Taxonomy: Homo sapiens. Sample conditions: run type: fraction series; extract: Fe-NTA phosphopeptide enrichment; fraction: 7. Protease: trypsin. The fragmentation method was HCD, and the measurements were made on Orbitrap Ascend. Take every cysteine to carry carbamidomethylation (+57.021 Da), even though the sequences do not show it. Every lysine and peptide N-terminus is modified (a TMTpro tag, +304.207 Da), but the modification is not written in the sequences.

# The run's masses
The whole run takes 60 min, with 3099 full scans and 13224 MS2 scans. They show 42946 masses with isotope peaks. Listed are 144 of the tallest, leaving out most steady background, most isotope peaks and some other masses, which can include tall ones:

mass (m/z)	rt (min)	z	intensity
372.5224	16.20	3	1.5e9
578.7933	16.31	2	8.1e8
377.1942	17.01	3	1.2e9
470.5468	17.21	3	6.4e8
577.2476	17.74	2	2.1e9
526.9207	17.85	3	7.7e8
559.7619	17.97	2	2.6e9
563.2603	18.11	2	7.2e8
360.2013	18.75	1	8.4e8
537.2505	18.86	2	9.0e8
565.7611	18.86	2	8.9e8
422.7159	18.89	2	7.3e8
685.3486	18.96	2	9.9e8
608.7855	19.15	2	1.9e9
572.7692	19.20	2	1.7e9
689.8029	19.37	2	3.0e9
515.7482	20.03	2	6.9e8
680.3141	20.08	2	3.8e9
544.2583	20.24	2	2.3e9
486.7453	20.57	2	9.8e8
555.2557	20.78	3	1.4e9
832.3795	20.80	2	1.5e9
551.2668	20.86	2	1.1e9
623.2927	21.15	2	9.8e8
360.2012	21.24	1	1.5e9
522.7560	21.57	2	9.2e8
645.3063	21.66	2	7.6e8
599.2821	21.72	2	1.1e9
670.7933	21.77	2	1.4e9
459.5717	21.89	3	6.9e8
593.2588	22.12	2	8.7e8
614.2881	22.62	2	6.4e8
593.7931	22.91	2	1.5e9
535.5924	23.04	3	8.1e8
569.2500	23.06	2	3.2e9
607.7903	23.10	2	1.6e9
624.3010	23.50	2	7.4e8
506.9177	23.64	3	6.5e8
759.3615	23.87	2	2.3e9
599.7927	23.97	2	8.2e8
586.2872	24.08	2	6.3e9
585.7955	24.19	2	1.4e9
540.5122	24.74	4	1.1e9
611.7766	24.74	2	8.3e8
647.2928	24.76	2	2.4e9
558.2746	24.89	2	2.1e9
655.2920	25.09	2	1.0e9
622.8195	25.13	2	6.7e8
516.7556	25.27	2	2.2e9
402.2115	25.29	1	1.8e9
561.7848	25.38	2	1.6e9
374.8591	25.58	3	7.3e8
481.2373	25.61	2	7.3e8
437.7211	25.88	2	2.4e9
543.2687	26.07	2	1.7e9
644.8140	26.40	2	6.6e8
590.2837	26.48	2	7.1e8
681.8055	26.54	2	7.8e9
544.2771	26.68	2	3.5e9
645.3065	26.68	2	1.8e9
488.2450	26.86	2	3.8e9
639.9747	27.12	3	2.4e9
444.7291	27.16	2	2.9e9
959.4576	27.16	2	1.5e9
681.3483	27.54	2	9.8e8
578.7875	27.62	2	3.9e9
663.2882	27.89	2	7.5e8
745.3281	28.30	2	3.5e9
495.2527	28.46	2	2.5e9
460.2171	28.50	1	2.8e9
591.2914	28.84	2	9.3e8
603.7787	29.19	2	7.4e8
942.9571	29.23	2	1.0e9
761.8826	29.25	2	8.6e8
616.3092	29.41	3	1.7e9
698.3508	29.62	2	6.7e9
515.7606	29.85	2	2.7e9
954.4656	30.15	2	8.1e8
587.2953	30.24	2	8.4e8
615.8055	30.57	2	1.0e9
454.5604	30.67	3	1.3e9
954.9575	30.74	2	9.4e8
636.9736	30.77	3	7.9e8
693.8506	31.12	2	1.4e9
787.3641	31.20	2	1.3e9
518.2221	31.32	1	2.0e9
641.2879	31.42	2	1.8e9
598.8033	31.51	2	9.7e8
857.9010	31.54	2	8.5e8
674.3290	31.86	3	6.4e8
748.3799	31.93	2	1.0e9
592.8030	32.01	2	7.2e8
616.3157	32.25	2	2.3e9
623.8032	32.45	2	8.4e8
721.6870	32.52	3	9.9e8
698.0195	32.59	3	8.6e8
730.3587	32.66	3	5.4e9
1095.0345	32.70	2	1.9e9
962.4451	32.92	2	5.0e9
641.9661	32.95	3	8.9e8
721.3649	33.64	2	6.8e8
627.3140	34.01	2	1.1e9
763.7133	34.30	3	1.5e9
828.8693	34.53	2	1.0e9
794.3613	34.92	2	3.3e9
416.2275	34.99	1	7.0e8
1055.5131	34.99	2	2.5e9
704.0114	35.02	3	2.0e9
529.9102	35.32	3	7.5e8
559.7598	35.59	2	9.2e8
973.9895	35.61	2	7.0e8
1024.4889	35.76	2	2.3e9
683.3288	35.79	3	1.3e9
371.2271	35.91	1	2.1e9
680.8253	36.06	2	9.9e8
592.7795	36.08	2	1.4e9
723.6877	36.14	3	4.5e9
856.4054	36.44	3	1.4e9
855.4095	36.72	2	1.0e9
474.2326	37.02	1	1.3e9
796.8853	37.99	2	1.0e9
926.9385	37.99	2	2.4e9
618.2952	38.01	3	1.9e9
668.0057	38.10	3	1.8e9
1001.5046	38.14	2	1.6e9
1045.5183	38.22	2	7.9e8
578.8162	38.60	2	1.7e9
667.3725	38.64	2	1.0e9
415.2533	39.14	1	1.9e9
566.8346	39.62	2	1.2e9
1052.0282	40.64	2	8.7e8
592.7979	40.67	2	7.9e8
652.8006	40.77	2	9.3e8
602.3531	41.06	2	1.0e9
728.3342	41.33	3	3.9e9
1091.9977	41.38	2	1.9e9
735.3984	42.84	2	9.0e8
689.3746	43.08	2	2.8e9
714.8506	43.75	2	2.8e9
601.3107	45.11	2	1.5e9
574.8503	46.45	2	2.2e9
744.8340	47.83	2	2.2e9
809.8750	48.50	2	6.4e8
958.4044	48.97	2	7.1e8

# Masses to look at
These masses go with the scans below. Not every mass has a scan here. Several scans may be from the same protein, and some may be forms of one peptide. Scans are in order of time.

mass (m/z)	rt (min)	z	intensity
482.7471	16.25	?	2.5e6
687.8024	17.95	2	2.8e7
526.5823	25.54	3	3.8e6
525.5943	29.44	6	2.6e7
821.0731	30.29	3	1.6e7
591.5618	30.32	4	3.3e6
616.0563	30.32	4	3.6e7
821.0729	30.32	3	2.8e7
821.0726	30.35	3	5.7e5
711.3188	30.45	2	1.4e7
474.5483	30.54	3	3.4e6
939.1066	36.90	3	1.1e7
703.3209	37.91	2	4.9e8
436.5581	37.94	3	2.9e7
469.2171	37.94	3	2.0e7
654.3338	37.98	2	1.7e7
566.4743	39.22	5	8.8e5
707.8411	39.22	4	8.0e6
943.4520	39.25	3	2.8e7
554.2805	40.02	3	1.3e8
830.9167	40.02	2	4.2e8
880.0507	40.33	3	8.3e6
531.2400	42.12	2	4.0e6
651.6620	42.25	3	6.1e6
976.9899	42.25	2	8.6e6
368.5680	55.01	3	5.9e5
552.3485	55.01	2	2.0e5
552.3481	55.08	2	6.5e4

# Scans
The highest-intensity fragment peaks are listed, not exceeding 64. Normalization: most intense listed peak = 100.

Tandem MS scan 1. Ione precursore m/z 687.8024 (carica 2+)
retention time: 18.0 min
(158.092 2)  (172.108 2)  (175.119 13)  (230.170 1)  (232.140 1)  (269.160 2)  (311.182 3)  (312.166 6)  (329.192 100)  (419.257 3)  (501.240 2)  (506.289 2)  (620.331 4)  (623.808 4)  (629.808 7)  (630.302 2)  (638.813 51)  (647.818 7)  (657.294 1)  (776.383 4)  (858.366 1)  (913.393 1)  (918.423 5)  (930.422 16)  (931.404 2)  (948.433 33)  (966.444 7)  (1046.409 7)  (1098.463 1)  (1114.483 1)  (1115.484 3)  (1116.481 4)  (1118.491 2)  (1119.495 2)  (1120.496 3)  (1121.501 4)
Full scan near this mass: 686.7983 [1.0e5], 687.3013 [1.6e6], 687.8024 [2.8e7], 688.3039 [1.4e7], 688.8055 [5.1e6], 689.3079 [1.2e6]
Assignment: NSNS(ph)SGDPGR
Confidence: 0.50
Not ruled out: NSNSS(ph)GDPGR (prob. 0.50)
Too few site-determining ions to place the modification firmly.
Protein: Carboxyl-terminal PDZ ligand of neuronal nitric oxide synthase protein (NOS1AP, O75052)
Fragment ions for the leading candidate: [(158.092, "y1-NH3"), (175.119, "y1"), (232.140, "y2"), (311.182, "y3-H2O"), (312.166, "y3-NH3"), (329.192, "y3"), (419.257, "b1"), (501.240, "y5"), (506.289, "b2"), (620.331, "b3"), (638.813, "p-H3PO4^2"), (657.294, "y7-H3PO4"), (776.383, "b5-H3PO4"), (858.366, "y9-H3PO4"), (948.433, "b7-H3PO4"), (1046.409, "b7")]

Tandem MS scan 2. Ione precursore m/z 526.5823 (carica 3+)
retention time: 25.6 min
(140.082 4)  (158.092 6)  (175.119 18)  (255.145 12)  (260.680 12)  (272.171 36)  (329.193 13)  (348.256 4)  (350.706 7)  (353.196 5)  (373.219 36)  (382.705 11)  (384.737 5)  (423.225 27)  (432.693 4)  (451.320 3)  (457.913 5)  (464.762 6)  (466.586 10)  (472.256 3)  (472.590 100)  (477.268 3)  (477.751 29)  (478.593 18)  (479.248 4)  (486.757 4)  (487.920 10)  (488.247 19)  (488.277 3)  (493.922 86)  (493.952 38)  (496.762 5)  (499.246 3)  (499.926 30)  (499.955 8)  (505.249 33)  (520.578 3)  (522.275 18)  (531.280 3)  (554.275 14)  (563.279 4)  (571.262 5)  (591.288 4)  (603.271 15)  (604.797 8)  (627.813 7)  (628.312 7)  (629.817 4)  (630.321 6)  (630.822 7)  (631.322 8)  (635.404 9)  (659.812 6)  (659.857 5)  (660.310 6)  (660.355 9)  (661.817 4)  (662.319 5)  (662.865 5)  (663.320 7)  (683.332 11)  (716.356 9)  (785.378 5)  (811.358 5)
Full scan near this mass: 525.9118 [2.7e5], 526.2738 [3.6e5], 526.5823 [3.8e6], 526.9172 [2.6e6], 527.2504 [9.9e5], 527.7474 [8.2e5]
Assignment: RSM(ox)S(ph)IDDTPR
Confidence: 0.70
Not ruled out: RS(ph)M(ox)SIDDTPR (prob. 0.30)
Too few site-determining ions to place the modification firmly.
Protein: Dedicator of cytokinesis protein 7 (DOCK7, Q96N67)
Fragment ions for the leading candidate: [(158.092, "y1-NH3"), (175.119, "y1"), (255.145, "y2-NH3"), (272.171, "y2"), (373.219, "y3"), (382.705, "b4-H3PO4^2"), (488.247, "y4"), (493.922, "p-H3PO4^3"), (496.762, "b6-H3PO4^2"), (505.249, "p-CH4SO^3"), (520.578, "p-H2O^3"), (554.275, "b7-H3PO4^2"), (603.271, "y5"), (604.797, "b8-H3PO4^2"), (716.356, "y6"), (785.378, "y7-H3PO4")]

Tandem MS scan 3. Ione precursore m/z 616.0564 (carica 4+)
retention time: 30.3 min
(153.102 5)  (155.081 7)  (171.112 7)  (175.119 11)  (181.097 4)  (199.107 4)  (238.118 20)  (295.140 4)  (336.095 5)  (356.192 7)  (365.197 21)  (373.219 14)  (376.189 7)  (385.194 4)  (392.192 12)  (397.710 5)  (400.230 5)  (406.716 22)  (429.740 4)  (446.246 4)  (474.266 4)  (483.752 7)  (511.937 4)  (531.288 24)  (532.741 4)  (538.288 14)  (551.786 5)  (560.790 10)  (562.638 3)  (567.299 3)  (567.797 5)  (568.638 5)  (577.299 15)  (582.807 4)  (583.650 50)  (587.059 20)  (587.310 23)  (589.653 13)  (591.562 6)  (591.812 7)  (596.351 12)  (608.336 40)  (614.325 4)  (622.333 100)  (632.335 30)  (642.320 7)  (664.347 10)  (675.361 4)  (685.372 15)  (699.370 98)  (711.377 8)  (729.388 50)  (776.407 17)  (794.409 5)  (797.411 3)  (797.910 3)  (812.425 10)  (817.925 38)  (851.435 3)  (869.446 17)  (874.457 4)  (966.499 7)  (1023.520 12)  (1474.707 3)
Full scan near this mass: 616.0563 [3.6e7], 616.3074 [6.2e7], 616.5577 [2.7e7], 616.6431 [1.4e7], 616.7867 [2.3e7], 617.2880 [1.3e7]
Assignment: TEEARPSPAPGPGT(ph)PTGTPTR
Confidence: 0.99
Not ruled out: none
Protein: TBC1 domain family member 10B (TBC1D10B, Q4KMP7)
Fragment ions: [(155.081, "internal-PG"), (171.112, "internal-PT-CO"), (175.119, "y1"), (181.097, "internal-PT-H2O"), (199.107, "internal-PT"), (336.095, "internal-PGT(ph)"), (356.192, "y3-NH3"), (365.197, "y7^2"), (373.219, "y3"), (406.716, "y8-H3PO4^2"), (446.246, "b5^2"), (474.266, "y4"), (483.752, "y10-H3PO4^2"), (531.288, "y5"), (532.741, "y10^2"), (538.288, "b7^2"), (560.790, "y12-H3PO4^2"), (591.562, "p-H3PO4^4"), (591.812, "p-H3PO4^4 iso1"), (614.325, "y6-H2O"), (622.333, "b9^2"), (632.335, "y6"), (664.347, "b3"), (699.370, "b11^2"), (711.377, "y7-H2O"), (729.388, "y7"), (776.407, "b13^2"), (812.425, "y8-H3PO4"), (817.925, "b14-H3PO4^2"), (869.446, "y9-H3PO4"), (874.457, "b5-NH3"), (966.499, "y10-H3PO4"), (1023.520, "y11-H3PO4")]

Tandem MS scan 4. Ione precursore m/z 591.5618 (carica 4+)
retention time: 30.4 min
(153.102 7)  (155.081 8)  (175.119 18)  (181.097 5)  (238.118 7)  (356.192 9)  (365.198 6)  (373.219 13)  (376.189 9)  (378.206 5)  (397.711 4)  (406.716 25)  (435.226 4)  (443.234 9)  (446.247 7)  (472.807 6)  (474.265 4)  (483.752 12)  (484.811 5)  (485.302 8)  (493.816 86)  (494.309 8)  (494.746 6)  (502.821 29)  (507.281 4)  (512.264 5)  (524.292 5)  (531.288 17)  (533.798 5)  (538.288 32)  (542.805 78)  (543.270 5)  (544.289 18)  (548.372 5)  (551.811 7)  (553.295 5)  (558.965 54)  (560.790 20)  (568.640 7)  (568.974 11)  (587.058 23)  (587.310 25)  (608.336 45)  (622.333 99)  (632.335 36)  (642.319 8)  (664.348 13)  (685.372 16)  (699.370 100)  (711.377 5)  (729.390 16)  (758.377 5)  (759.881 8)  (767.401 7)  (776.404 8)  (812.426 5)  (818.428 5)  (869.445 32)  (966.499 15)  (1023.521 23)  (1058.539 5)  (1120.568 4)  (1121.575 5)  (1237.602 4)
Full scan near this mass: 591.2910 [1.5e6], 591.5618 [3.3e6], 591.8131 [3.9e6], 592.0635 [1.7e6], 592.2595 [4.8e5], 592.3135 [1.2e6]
Compared with scan 3, this peptide measures about 97.98 Da lighter. The peaks in common include that scan's b13^2, y1, y3, y4, y5, y6, y7 and y7^2. Shifted by that mass, divided by the ion's charge: scan 3's y10^2 to 483.752.
Assignment: TEEARPSPAPGPGT(-h2o)PTGTPTR
Confidence: 0.90
Not ruled out: none
Protein: TBC1 domain family member 10B (TBC1D10B, Q4KMP7)
Fragment ions: [(153.102, "internal-T(-h2o)P-CO"), (155.081, "internal-PG"), (175.119, "y1"), (181.097, "internal-T(-h2o)P"), (238.118, "internal-PGT(-h2o)"), (356.192, "y3-NH3"), (365.198, "y7^2"), (373.219, "y3"), (397.711, "y8-H2O^2"), (406.716, "y8^2"), (435.226, "y9^2"), (446.247, "b5^2"), (474.265, "y4"), (483.752, "y10^2"), (512.264, "y11^2"), (531.288, "y5"), (538.288, "b7^2"), (560.790, "y12^2"), (587.058, "p-H2O^4"), (587.310, "p-NH3^4"), (622.333, "b9^2"), (632.335, "y6"), (664.348, "b3"), (699.370, "b11^2"), (711.377, "y7-H2O"), (729.390, "y7"), (767.401, "b13-H2O^2"), (776.404, "b13^2"), (812.426, "y8"), (869.445, "y9"), (966.499, "y10"), (1023.521, "y11"), (1058.539, "b7-NH3"), (1120.568, "y12"), (1121.575, "y12 iso1")]

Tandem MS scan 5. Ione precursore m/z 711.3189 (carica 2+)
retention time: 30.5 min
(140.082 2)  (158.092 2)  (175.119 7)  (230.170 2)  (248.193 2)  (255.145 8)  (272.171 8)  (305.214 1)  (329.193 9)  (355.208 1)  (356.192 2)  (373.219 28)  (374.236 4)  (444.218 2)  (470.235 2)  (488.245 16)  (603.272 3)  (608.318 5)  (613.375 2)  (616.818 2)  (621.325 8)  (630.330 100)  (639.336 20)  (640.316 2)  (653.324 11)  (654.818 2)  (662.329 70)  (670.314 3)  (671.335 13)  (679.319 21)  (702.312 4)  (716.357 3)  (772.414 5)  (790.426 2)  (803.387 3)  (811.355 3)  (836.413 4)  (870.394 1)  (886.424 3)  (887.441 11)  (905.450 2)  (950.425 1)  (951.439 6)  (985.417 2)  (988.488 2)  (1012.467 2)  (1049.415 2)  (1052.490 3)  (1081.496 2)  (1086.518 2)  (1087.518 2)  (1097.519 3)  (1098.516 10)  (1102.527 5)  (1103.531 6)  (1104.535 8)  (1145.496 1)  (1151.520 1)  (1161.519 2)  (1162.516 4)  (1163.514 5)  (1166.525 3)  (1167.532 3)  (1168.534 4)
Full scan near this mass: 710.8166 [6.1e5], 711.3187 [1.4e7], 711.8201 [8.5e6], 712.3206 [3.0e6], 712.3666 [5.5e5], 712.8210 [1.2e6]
Assignment: S(ph)M(ox)SIDDTPR
Confidence: 0.99
Not ruled out: none
Protein: Dedicator of cytokinesis protein 7 (DOCK7, Q96N67)
Fragment ions: [(158.092, "y1-NH3"), (175.119, "y1"), (255.145, "y2-NH3"), (272.171, "y2"), (305.214, "tag ion"), (355.208, "y3-H2O"), (356.192, "y3-NH3"), (373.219, "y3"), (444.218, "a1"), (470.235, "y4-H2O"), (488.245, "y4"), (603.272, "y5"), (662.329, "p-H3PO4^2"), (679.319, "p-CH4SO^2"), (702.312, "p-H2O^2"), (716.357, "y6"), (803.387, "y7"), (836.413, "b5-H3PO4"), (870.394, "b5-CH4SO"), (886.424, "y8-CH4SO"), (950.425, "y8"), (951.439, "b6-H3PO4"), (985.417, "b6-CH4SO"), (1049.415, "b6"), (1052.490, "b7-H3PO4")]

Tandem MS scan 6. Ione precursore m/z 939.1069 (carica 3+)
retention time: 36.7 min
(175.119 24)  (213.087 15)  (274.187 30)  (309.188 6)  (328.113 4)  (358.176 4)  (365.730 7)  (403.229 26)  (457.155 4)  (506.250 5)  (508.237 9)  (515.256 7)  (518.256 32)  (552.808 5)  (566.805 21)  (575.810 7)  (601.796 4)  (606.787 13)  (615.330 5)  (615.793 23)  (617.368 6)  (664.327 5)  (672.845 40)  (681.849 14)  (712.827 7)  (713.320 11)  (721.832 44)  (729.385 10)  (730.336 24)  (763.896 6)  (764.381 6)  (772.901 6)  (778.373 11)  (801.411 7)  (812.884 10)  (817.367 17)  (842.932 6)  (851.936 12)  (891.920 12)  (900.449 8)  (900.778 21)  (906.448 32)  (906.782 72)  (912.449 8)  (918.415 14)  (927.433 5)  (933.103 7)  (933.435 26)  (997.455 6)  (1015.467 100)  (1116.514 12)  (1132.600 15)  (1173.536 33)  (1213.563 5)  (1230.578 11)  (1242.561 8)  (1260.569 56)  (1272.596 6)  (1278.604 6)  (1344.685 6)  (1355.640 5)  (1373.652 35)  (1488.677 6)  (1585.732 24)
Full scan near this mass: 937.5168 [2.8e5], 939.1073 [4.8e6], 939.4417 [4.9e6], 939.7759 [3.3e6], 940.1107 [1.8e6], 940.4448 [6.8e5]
Assignment: S(ph)RSLSNSNPDISGTPTSPDDEVR
Confidence: 0.70
Not ruled out: SRS(ph)LSNSNPDISGTPTSPDDEVR (prob. 0.25)
Too few site-determining ions to place the modification firmly.
Protein: Dedicator of cytokinesis protein 7 (DOCK7, Q96N67)
Fragment ions for the leading candidate: [(175.119, "y1"), (213.087, "internal-PD"), (274.187, "y2"), (309.188, "b3-H3PO4^2"), (328.113, "internal-PDD"), (358.176, "b3^2"), (365.730, "b4-H3PO4^2"), (403.229, "y3"), (457.155, "internal-PDDE"), (506.250, "b6-H2O^2"), (508.237, "y9^2"), (515.256, "b6^2"), (518.256, "y4"), (566.805, "b8-H3PO4^2"), (606.787, "b8-H2O^2"), (615.330, "b9-H3PO4^2"), (615.793, "b8^2"), (617.368, "b3-H3PO4"), (672.845, "b10-H3PO4^2"), (712.827, "b10-H2O^2"), (721.832, "b10^2"), (729.385, "b11-H3PO4^2"), (730.336, "y6"), (772.901, "b12-H3PO4^2"), (778.373, "b11^2"), (801.411, "b13-H3PO4^2"), (812.884, "b12-H2O^2"), (817.367, "y7"), (851.936, "b14-H3PO4^2"), (891.920, "b14-H2O^2"), (906.448, "p-H3PO4^3"), (906.782, "p-H3PO4^3 iso1"), (918.415, "y8"), (933.103, "p-H2O^3"), (933.435, "p-NH3^3"), (997.455, "y9-H2O"), (1015.467, "y9"), (1116.514, "y10"), (1132.600, "b8-H3PO4"), (1173.536, "y11"), (1213.563, "b8-NH3"), (1230.578, "b8"), (1242.561, "y12-H2O"), (1260.569, "y12"), (1344.685, "b10-H3PO4"), (1355.640, "y13-H2O"), (1373.652, "y13"), (1488.677, "y14"), (1585.732, "y15")]

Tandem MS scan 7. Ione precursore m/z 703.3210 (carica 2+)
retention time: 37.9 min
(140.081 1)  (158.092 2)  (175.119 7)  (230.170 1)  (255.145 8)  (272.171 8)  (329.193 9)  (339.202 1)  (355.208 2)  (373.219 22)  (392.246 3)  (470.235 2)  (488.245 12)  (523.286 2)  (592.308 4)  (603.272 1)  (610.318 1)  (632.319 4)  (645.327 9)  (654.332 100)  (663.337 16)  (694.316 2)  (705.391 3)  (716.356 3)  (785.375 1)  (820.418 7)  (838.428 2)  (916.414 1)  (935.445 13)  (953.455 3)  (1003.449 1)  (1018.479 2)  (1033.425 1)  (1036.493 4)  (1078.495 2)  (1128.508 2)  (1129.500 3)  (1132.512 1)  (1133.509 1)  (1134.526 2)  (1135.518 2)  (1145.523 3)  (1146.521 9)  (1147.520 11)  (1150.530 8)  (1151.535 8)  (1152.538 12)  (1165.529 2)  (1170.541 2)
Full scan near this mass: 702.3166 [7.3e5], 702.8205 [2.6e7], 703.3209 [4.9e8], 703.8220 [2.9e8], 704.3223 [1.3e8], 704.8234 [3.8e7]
Against scan 5, the neutral mass is about 16.00 Da lighter. The peaks in common include scan 5's y1, y2, y3, y4, y5 and y6. Shifted by that mass: that scan's b6 to 1033.425.
Assignment: SMS(ph)IDDTPR
Confidence: 0.99
Not ruled out: none
Protein: Dedicator of cytokinesis protein 7 (DOCK7, Q96N67)
Fragment ions: [(158.092, "y1-NH3"), (175.119, "y1"), (255.145, "y2-NH3"), (272.171, "y2"), (355.208, "y3-H2O"), (373.219, "y3"), (392.246, "b1"), (470.235, "y4-H2O"), (488.245, "y4"), (523.286, "b2"), (592.308, "b3-H3PO4"), (603.272, "y5"), (654.332, "p-H3PO4^2"), (694.316, "p-H2O^2"), (705.391, "b4-H3PO4"), (716.356, "y6"), (785.375, "y7-H3PO4"), (820.418, "b5-H3PO4"), (916.414, "y8-H3PO4"), (935.445, "b6-H3PO4"), (1033.425, "b6"), (1036.493, "b7-H3PO4")]

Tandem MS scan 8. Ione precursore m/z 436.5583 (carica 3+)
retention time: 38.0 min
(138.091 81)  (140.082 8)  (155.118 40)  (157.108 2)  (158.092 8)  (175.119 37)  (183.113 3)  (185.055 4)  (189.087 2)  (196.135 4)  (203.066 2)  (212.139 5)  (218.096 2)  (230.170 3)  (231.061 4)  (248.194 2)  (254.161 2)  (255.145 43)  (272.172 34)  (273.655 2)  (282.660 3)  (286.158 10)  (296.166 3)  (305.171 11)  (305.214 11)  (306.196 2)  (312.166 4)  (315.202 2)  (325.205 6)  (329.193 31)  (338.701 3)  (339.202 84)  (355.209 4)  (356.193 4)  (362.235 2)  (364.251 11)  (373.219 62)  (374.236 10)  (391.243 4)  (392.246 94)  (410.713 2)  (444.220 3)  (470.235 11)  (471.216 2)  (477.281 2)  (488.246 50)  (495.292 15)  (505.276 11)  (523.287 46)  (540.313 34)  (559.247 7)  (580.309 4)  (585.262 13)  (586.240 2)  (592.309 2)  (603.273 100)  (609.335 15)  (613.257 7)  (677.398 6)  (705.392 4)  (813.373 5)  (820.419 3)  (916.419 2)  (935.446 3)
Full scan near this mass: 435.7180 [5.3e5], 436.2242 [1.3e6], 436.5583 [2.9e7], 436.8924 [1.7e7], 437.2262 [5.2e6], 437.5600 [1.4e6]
Relative to scan 7, this peptide measures about 97.97 Da lighter. Recurring here: that scan's b1, b2, y1, y2, y3, y4 and y5. Moved by the same mass: scan 7's b6 to 935.446.
Assignment: SMS(-h2o)IDDTPR
Confidence: 0.90
Not ruled out: none
Protein: Dedicator of cytokinesis protein 7 (DOCK7, Q96N67)
Fragment ions: [(155.118, "internal-S(-h2o)I-CO"), (157.108, "y1-H2O"), (158.092, "y1-NH3"), (175.119, "y1"), (183.113, "internal-S(-h2o)I"), (203.066, "internal-DD-CO"), (231.061, "internal-DD"), (254.161, "y2-H2O"), (255.145, "y2-NH3"), (272.172, "y2"), (305.214, "tag ion"), (355.209, "y3-H2O"), (356.193, "y3-NH3"), (364.251, "a1"), (373.219, "y3"), (392.246, "b1"), (470.235, "y4-H2O"), (471.216, "y4-NH3"), (488.246, "y4"), (495.292, "a2"), (505.276, "b2-H2O"), (523.287, "b2"), (585.262, "y5-H2O"), (592.309, "b3"), (603.273, "y5"), (677.398, "a4"), (705.392, "b4"), (820.419, "b5"), (916.419, "y8"), (935.446, "b6")]

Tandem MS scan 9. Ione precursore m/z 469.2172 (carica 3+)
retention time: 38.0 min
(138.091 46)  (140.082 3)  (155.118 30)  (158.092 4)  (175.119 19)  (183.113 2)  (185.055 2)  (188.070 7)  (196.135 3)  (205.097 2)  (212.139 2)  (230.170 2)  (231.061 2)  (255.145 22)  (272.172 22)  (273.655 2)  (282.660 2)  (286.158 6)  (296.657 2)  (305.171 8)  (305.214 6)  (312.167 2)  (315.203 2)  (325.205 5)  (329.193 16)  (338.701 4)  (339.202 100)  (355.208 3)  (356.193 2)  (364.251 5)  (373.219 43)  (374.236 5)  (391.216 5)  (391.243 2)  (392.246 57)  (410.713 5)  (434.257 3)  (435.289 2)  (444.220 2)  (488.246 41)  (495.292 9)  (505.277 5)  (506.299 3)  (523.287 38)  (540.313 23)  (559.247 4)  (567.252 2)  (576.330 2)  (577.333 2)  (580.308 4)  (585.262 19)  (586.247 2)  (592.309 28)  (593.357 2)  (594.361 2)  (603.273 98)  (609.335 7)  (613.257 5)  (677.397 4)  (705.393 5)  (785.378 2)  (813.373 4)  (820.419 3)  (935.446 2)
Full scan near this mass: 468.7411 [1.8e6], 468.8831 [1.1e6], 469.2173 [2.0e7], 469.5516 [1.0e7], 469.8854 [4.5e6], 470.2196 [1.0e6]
The same neutral mass as scan 7, at another charge and at about the same time. Recurring here: scan 7's b1, b2, y1, y2, y3, y4 and y5.
Assignment: SMS(ph)IDDTPR
Confidence: 0.99
Not ruled out: none
Protein: Dedicator of cytokinesis protein 7 (DOCK7, Q96N67)
Fragment ions: [(158.092, "y1-NH3"), (175.119, "y1"), (231.061, "internal-DD"), (255.145, "y2-NH3"), (272.172, "y2"), (305.214, "tag ion"), (355.208, "y3-H2O"), (356.193, "y3-NH3"), (364.251, "a1"), (373.219, "y3"), (392.246, "b1"), (488.246, "y4"), (495.292, "a2"), (505.277, "b2-H2O"), (523.287, "b2"), (585.262, "y5-H2O"), (586.247, "y5-NH3"), (592.309, "b3-H3PO4"), (603.273, "y5"), (705.393, "b4-H3PO4"), (785.378, "y7-H3PO4"), (820.419, "b5-H3PO4"), (935.446, "b6-H3PO4")]

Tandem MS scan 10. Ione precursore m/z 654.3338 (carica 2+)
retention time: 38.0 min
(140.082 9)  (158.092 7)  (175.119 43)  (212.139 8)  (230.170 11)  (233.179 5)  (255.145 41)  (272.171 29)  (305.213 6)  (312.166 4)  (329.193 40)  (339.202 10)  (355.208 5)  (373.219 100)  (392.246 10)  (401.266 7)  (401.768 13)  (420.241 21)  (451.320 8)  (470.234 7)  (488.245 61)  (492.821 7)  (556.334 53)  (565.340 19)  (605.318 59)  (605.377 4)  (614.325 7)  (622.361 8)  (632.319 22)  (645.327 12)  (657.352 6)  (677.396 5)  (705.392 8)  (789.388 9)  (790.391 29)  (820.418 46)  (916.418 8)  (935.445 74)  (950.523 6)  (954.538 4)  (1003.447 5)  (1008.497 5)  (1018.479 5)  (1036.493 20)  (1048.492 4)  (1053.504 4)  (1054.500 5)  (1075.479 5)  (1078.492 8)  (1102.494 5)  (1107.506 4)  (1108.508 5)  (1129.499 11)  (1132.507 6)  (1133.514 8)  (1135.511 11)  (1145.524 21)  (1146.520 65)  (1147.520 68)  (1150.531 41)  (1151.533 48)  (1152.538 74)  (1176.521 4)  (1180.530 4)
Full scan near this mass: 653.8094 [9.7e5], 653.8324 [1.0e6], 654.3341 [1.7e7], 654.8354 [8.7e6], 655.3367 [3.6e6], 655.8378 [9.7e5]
Same neutral mass as scan 8, at another charge and at about the same time. Shared peaks include scan 8's b4, b5, b6, y1, y2, y3, y4 and y8.
Assignment: SMS(-h2o)IDDTPR
Confidence: 0.80
Not ruled out: something unlisted (prob. 0.20)
Protein: Dedicator of cytokinesis protein 7 (DOCK7, Q96N67), if the peptide is right
Fragment ions: [(158.092, "y1-NH3"), (175.119, "y1"), (255.145, "y2-NH3"), (272.171, "y2"), (305.213, "tag ion"), (355.208, "y3-H2O"), (373.219, "y3"), (392.246, "b1"), (470.234, "y4-H2O"), (488.245, "y4"), (645.327, "p-H2O^2"), (677.396, "a4"), (705.392, "b4"), (820.418, "b5"), (916.418, "y8"), (935.445, "b6"), (1008.497, "a7"), (1018.479, "b7-H2O"), (1036.493, "b7")]

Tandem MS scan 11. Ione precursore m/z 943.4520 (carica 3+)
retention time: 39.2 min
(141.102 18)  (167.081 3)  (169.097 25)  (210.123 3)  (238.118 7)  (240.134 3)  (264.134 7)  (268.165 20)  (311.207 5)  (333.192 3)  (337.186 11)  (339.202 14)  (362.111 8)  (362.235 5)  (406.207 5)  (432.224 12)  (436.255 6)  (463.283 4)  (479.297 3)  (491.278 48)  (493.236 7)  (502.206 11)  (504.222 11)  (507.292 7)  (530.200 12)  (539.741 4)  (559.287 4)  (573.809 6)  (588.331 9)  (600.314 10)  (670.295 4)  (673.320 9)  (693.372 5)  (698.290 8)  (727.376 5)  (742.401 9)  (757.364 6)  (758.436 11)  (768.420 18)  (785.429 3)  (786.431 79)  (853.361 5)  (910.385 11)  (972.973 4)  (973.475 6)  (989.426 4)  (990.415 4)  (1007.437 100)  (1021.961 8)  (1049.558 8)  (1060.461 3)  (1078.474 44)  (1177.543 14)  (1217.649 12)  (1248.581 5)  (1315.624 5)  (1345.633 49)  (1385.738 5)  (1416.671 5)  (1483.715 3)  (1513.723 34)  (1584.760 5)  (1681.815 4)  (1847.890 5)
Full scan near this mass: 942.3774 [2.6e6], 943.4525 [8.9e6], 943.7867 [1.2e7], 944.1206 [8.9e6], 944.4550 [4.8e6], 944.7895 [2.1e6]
Assignment: GEPPTPPS(ph)PAPAPAVAPGGSSESSSGR
Confidence: 0.99
Not ruled out: none
Protein: Protein capicua homolog (CIC, Q96RK0)
Fragment ions: [(141.102, "internal-PA-CO"), (169.097, "internal-PA"), (238.118, "y5-H2O^2"), (240.134, "internal-APA"), (268.165, "internal-PAV"), (337.186, "internal-PAPA"), (339.202, "internal-APAV"), (362.111, "internal-PPS(ph)"), (362.235, "b1"), (406.207, "y4"), (436.255, "internal-PAPAV"), (463.283, "a2"), (491.278, "b2"), (493.236, "y5"), (504.222, "y11^2"), (507.292, "internal-PAPAVA"), (530.200, "internal-PPS(ph)PA"), (539.741, "y12^2"), (588.331, "b3"), (673.320, "y15^2"), (757.364, "y17^2"), (758.436, "a5"), (768.420, "b5-H2O"), (786.431, "b5"), (853.361, "y9"), (910.385, "y10"), (972.973, "y22-H3PO4^2"), (973.475, "y22-H3PO4^2 iso1"), (989.426, "y11-H2O"), (990.415, "y11-NH3"), (1007.437, "y11"), (1021.961, "y22^2"), (1049.558, "b8-H3PO4"), (1060.461, "y12-H2O"), (1078.474, "y12"), (1177.543, "y13"), (1217.649, "b10-H3PO4"), (1248.581, "y14"), (1315.624, "b10"), (1345.633, "y15"), (1385.738, "b12-H3PO4"), (1416.671, "y16"), (1483.715, "b12"), (1513.723, "y17"), (1584.760, "y18"), (1681.815, "y19"), (1847.890, "y21-H3PO4")]

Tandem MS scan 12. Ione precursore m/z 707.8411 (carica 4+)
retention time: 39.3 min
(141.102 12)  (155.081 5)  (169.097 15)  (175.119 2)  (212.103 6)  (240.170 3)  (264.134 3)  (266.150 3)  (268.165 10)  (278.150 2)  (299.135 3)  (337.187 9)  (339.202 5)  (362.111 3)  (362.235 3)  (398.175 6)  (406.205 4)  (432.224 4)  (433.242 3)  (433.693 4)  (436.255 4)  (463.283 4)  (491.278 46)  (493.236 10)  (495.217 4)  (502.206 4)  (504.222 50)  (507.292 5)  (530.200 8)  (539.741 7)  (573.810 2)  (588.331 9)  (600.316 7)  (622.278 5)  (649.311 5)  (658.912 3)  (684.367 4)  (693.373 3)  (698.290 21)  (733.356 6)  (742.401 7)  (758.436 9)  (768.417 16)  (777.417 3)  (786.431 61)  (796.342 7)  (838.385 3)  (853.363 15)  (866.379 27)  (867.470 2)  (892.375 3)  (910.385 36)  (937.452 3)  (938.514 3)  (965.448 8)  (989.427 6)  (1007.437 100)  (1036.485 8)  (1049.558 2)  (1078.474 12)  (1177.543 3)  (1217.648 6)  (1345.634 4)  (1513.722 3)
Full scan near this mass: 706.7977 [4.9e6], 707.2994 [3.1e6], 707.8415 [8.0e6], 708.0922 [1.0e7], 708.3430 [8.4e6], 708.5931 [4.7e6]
The same neutral mass as scan 11, in a different charge state and at about the same time. The peaks in common include that scan's y10, y11, y11^2, y12, y12^2, y13, y15 and y17.
Assignment: GEPPTPPS(ph)PAPAPAVAPGGSSESSSGR
Confidence: 0.95
Not ruled out: none
Protein: Protein capicua homolog (CIC, Q96RK0)
Fragment ions: [(141.102, "internal-PA-CO"), (155.081, "internal-PG"), (169.097, "internal-PA"), (175.119, "y1"), (212.103, "internal-PGG"), (266.150, "internal-PAP"), (268.165, "internal-PAV"), (299.135, "internal-PGGS"), (337.187, "internal-PAPA"), (339.202, "internal-APAV"), (362.111, "internal-PPS(ph)"), (362.235, "b1"), (406.205, "y4"), (436.255, "internal-PAPAV"), (463.283, "a2"), (491.278, "b2"), (493.236, "y5"), (495.217, "y11-H2O^2"), (504.222, "y11^2"), (507.292, "internal-PAPAVA"), (530.200, "internal-PPS(ph)PA"), (539.741, "y12^2"), (588.331, "b3"), (622.278, "y6"), (758.436, "a5"), (768.417, "b5-H2O"), (786.431, "b5"), (796.342, "y8"), (853.363, "y9"), (892.375, "y10-H2O"), (910.385, "y10"), (989.427, "y11-H2O"), (1007.437, "y11"), (1049.558, "b8-H3PO4"), (1078.474, "y12"), (1177.543, "y13"), (1217.648, "b10-H3PO4"), (1345.634, "y15"), (1513.722, "y17")]

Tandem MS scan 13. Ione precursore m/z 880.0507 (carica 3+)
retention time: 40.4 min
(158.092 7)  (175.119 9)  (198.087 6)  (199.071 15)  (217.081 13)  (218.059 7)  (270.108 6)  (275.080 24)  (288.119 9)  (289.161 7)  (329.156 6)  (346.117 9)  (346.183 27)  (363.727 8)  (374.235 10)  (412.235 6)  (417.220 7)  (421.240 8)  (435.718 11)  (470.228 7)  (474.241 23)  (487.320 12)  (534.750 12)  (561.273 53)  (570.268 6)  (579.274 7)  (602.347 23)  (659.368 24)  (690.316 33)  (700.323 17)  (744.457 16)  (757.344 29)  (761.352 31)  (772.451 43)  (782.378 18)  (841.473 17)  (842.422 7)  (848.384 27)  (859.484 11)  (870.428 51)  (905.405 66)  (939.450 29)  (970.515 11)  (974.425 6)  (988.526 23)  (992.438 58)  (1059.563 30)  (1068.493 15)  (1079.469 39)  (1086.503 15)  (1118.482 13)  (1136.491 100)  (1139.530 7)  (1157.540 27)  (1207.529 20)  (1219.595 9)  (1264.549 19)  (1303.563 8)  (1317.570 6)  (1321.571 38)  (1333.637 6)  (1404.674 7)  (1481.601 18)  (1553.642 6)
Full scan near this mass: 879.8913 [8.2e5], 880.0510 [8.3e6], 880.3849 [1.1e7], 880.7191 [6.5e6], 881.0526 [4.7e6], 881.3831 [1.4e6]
Assignment: S(ph)LDGLSEACGGAGSSGSAESGAGGGR
Confidence: 0.99
Not ruled out: none
Protein: BLOC-1-related complex subunit 6 (BORCS6, Q96GS4)
Fragment ions: [(158.092, "y1-NH3"), (175.119, "y1"), (199.071, "internal-SE-H2O"), (217.081, "internal-SE"), (218.059, "internal-CG"), (270.108, "internal-SEA-H2O"), (275.080, "internal-CGG"), (288.119, "internal-SEA"), (289.161, "y3"), (329.156, "y4-NH3"), (346.117, "internal-ACGG"), (346.183, "y4"), (417.220, "y5"), (474.241, "y6"), (487.320, "b2-H3PO4"), (561.273, "y7"), (602.347, "b3-H3PO4"), (659.368, "b4-H3PO4"), (690.316, "y8"), (700.323, "b3"), (757.344, "b4"), (761.352, "y9"), (772.451, "b5-H3PO4"), (848.384, "y10"), (859.484, "b6-H3PO4"), (870.428, "b5"), (905.405, "y11"), (939.450, "b6-H2O"), (974.425, "y12-H2O"), (988.526, "b7-H3PO4"), (992.438, "y12"), (1059.563, "b8-H3PO4"), (1068.493, "b7-H2O"), (1079.469, "y13"), (1086.503, "b7"), (1118.482, "y14-H2O"), (1136.491, "y14"), (1139.530, "b8-H2O"), (1157.540, "b8"), (1207.529, "y15"), (1219.595, "b9-H3PO4"), (1264.549, "y16"), (1303.563, "y17-H2O"), (1317.570, "b9"), (1321.571, "y17"), (1333.637, "b11-H3PO4"), (1404.674, "b12-H3PO4"), (1481.601, "y18")]

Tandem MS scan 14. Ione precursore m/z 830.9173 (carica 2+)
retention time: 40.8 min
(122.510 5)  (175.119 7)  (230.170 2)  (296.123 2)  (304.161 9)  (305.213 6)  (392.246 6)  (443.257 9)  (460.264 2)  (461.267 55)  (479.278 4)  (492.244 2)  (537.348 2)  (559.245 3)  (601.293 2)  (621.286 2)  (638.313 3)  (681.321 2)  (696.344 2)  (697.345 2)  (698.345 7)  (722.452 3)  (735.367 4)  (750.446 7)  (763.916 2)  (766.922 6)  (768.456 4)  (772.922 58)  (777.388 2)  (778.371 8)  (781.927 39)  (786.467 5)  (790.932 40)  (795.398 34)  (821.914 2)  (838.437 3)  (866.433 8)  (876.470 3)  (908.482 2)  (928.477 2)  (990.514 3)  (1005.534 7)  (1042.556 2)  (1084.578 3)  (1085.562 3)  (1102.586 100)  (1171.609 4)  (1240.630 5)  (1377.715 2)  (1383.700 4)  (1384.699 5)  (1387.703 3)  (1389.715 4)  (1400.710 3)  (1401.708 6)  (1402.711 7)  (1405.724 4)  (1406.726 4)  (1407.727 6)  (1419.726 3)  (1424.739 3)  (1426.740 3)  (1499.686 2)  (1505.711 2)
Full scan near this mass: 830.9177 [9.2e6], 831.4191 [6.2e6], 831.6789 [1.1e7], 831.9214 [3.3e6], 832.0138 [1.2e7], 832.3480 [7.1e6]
Assignment: SS(ph)PPLPPPAEER
Confidence: 0.99
Not ruled out: none
Protein: Protein capicua homolog (CIC, Q96RK0)
Fragment ions: [(175.119, "y1"), (304.161, "y2"), (305.213, "tag ion"), (392.246, "b1"), (461.267, "b2-H3PO4"), (492.244, "internal-PPPAE"), (559.245, "b2"), (601.293, "y5"), (621.286, "internal-PPPAEE"), (681.321, "y6-NH3"), (698.345, "y6"), (768.456, "b5-H3PO4"), (777.388, "y7-H2O"), (778.371, "y7-NH3"), (781.927, "p-H3PO4^2"), (795.398, "y7"), (821.914, "p-H2O^2"), (838.437, "a5"), (866.433, "b5"), (908.482, "y8"), (1005.534, "y9"), (1084.578, "y10-H2O"), (1085.562, "y10-NH3"), (1102.586, "y10"), (1171.609, "y11-H3PO4")]

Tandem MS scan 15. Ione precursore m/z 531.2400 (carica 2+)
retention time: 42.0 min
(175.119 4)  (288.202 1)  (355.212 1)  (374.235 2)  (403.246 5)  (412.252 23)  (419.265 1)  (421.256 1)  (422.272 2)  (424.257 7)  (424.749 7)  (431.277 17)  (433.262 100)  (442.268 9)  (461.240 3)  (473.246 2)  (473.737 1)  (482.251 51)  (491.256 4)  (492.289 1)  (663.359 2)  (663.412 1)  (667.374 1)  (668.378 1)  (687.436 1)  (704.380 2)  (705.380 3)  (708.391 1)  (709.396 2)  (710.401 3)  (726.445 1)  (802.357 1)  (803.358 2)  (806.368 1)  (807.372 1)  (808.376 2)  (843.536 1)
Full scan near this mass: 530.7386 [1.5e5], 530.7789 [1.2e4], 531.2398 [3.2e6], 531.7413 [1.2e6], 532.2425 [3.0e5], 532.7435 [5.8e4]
Assignment: unknown

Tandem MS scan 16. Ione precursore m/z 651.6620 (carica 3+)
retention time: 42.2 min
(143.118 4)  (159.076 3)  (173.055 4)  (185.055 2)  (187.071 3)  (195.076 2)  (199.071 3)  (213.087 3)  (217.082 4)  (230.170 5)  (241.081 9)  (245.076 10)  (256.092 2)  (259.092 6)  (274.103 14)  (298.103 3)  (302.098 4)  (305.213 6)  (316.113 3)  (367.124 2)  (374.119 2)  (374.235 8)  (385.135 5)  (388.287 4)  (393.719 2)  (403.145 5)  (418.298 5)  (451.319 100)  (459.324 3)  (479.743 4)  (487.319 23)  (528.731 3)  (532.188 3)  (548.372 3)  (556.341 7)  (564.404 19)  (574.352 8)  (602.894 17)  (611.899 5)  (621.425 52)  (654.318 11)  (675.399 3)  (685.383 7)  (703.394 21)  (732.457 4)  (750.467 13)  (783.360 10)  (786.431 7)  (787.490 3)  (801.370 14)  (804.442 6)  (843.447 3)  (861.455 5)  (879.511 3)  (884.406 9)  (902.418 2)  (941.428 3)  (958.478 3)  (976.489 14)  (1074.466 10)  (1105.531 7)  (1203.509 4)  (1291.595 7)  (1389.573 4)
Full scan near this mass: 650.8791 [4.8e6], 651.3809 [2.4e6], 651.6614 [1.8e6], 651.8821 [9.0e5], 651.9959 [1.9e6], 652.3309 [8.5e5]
Assignment: S(ph)ISETGDEEGLK
Confidence: 0.99
Not ruled out: none
Protein: Bromodomain and PHD finger-containing protein 3 (BRPF3, Q9ULD4)
Fragment ions: [(159.076, "internal-TG"), (173.055, "internal-GD"), (187.071, "internal-EG"), (199.071, "internal-SE-H2O"), (217.082, "internal-SE"), (241.081, "internal-EE-H2O"), (245.076, "internal-DE"), (256.092, "internal-TGD-H2O"), (259.092, "internal-EE"), (274.103, "internal-TGD"), (298.103, "internal-EEG-H2O"), (302.098, "internal-GDE"), (305.213, "tag ion"), (316.113, "internal-EEG"), (374.119, "internal-DEE"), (403.145, "internal-ETGD"), (451.319, "y1"), (487.319, "b2-H3PO4"), (564.404, "y2"), (574.352, "b3-H3PO4"), (621.425, "y3"), (654.318, "b3-H2O"), (703.394, "b4-H3PO4"), (732.457, "y4-H2O"), (750.467, "y4"), (783.360, "b4-H2O"), (801.370, "b4"), (804.442, "b5-H3PO4"), (861.455, "b6-H3PO4"), (879.511, "y5"), (884.406, "b5-H2O"), (902.418, "b5"), (941.428, "b6-H2O"), (976.489, "b7-H3PO4"), (1074.466, "b7"), (1105.531, "b8-H3PO4"), (1203.509, "b8"), (1291.595, "b10-H3PO4"), (1389.573, "b10")]

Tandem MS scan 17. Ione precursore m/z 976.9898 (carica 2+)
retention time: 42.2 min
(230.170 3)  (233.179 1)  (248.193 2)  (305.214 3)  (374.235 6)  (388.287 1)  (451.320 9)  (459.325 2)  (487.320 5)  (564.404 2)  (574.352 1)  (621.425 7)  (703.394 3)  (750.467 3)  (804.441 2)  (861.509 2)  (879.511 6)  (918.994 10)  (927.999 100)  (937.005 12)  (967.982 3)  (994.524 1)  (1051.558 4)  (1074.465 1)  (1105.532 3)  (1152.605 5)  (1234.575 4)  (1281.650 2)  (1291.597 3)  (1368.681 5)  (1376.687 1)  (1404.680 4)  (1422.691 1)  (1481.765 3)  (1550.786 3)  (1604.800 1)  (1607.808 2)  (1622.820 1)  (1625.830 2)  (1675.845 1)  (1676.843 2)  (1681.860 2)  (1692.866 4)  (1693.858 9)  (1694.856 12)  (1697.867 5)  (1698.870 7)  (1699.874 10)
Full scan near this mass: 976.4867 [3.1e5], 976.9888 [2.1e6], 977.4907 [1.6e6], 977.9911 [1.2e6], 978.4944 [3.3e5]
Same neutral mass as scan 16, at another charge and at about the same time. Recurring here: that scan's b7, y1, y2, y3, y4 and y5.
Assignment: S(ph)ISETGDEEGLK
Confidence: 0.99
Not ruled out: none
Protein: Bromodomain and PHD finger-containing protein 3 (BRPF3, Q9ULD4)
Fragment ions: [(305.214, "tag ion"), (451.320, "y1"), (487.320, "b2-H3PO4"), (564.404, "y2"), (574.352, "b3-H3PO4"), (621.425, "y3"), (703.394, "b4-H3PO4"), (750.467, "y4"), (804.441, "b5-H3PO4"), (879.511, "y5"), (927.999, "p-H3PO4^2"), (967.982, "p-H2O^2"), (1051.558, "y7"), (1074.465, "b7"), (1105.532, "b8-H3PO4"), (1152.605, "y8"), (1234.575, "b9-H3PO4"), (1281.650, "y9"), (1291.597, "b10-H3PO4"), (1368.681, "y10"), (1404.680, "b11-H3PO4"), (1481.765, "y11")]

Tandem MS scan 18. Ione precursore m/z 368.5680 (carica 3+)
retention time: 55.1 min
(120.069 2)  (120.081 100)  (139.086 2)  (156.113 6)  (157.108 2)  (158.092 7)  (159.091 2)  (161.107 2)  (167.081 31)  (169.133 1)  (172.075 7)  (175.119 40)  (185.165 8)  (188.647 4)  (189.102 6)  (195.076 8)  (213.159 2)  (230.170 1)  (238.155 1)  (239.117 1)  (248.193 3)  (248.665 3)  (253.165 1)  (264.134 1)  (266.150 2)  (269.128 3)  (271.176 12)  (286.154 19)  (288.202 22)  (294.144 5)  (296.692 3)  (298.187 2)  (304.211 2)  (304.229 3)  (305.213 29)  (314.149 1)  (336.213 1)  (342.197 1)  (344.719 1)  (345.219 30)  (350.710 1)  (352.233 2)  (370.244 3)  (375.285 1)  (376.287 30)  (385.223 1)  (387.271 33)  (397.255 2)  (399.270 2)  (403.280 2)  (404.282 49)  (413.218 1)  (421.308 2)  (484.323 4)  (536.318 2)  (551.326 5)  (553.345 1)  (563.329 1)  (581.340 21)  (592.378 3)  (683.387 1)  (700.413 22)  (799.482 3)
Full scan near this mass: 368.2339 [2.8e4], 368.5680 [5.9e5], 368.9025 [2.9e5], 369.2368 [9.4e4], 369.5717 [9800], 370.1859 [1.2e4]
Assignment: VFS(-h2o)PVIR
Confidence: 0.90
Not ruled out: none
Protein: Protein capicua homolog (CIC, Q96RK0)
Fragment ions: [(120.081, "imm F"), (139.086, "internal-S(-h2o)P-CO"), (157.108, "y1-H2O"), (158.092, "y1-NH3"), (167.081, "internal-S(-h2o)P"), (175.119, "y1"), (185.165, "internal-VI-CO"), (213.159, "internal-VI"), (266.150, "internal-S(-h2o)PV"), (271.176, "y2-NH3"), (288.202, "y2"), (305.213, "tag ion"), (314.149, "internal-FS(-h2o)P"), (342.197, "y6-NH3^2"), (350.710, "y6^2"), (370.244, "y3-NH3"), (376.287, "a1"), (387.271, "y3"), (404.282, "b1"), (413.218, "internal-FS(-h2o)PV"), (484.323, "y4"), (536.318, "y5-NH3"), (553.345, "y5"), (592.378, "a3"), (683.387, "y6-NH3"), (700.413, "y6")]

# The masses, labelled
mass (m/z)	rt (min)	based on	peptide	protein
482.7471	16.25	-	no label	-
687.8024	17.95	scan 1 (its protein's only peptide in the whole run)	NSNS(ph)SGDPGR (site uncertain)	NOS1AP (rests on one peptide)
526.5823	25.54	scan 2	RSM(ox)S(ph)IDDTPR (site uncertain)	DOCK7
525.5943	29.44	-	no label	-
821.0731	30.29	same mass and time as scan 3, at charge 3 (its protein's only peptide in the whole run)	TEEARPSPAPGPGT(ph)PTGTPTR	TBC1D10B (rests on one peptide)
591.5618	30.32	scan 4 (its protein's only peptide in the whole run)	TEEARPSPAPGPGT(-h2o)PTGTPTR	TBC1D10B (rests on one peptide)
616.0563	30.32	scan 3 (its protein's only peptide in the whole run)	TEEARPSPAPGPGT(ph)PTGTPTR	TBC1D10B (rests on one peptide)
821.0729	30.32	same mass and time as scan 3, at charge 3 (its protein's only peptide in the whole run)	TEEARPSPAPGPGT(ph)PTGTPTR	TBC1D10B (rests on one peptide)
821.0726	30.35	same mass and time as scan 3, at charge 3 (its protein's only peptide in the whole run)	TEEARPSPAPGPGT(ph)PTGTPTR	TBC1D10B (rests on one peptide)
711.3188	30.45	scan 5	S(ph)M(ox)SIDDTPR	DOCK7
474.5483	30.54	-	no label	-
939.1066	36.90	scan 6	S(ph)RSLSNSNPDISGTPTSPDDEVR (site uncertain)	DOCK7
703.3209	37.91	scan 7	SMS(ph)IDDTPR	DOCK7
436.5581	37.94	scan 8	SMS(-h2o)IDDTPR	DOCK7
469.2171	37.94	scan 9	SMS(ph)IDDTPR	DOCK7
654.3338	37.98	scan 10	SMS(-h2o)IDDTPR (uncertain)	DOCK7, if the peptide is right
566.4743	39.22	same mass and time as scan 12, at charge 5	GEPPTPPS(ph)PAPAPAVAPGGSSESSSGR	CIC
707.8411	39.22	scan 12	GEPPTPPS(ph)PAPAPAVAPGGSSESSSGR	CIC
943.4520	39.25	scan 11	GEPPTPPS(ph)PAPAPAVAPGGSSESSSGR	CIC
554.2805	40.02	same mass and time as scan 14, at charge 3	SS(ph)PPLPPPAEER	CIC
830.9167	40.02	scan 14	SS(ph)PPLPPPAEER	CIC
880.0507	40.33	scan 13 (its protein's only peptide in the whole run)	S(ph)LDGLSEACGGAGSSGSAESGAGGGR	BORCS6 (rests on one peptide)
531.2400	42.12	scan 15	no label	-
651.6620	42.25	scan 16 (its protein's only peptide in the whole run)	S(ph)ISETGDEEGLK	BRPF3 (rests on one peptide)
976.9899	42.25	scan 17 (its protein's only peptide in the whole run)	S(ph)ISETGDEEGLK	BRPF3 (rests on one peptide)
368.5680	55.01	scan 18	VFS(-h2o)PVIR	CIC
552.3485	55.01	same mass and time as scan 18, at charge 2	VFS(-h2o)PVIR	CIC
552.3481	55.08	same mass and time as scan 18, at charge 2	VFS(-h2o)PVIR	CIC

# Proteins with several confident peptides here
- Scans 2, 5, 6, 7, 8 and 9: 3 peptides of Dedicator of cytokinesis protein 7 (DOCK7, Q96N67). These scans cover residues 179-188 and 894-916 of its 2140 residues. Scan 10 may belong here too.
- Scans 11, 12, 14 and 18: 3 peptides of Protein capicua homolog (CIC, Q96RK0). These scans cover residues 1403-1409, 2154-2165 and 2196-2222 of its 2517 residues.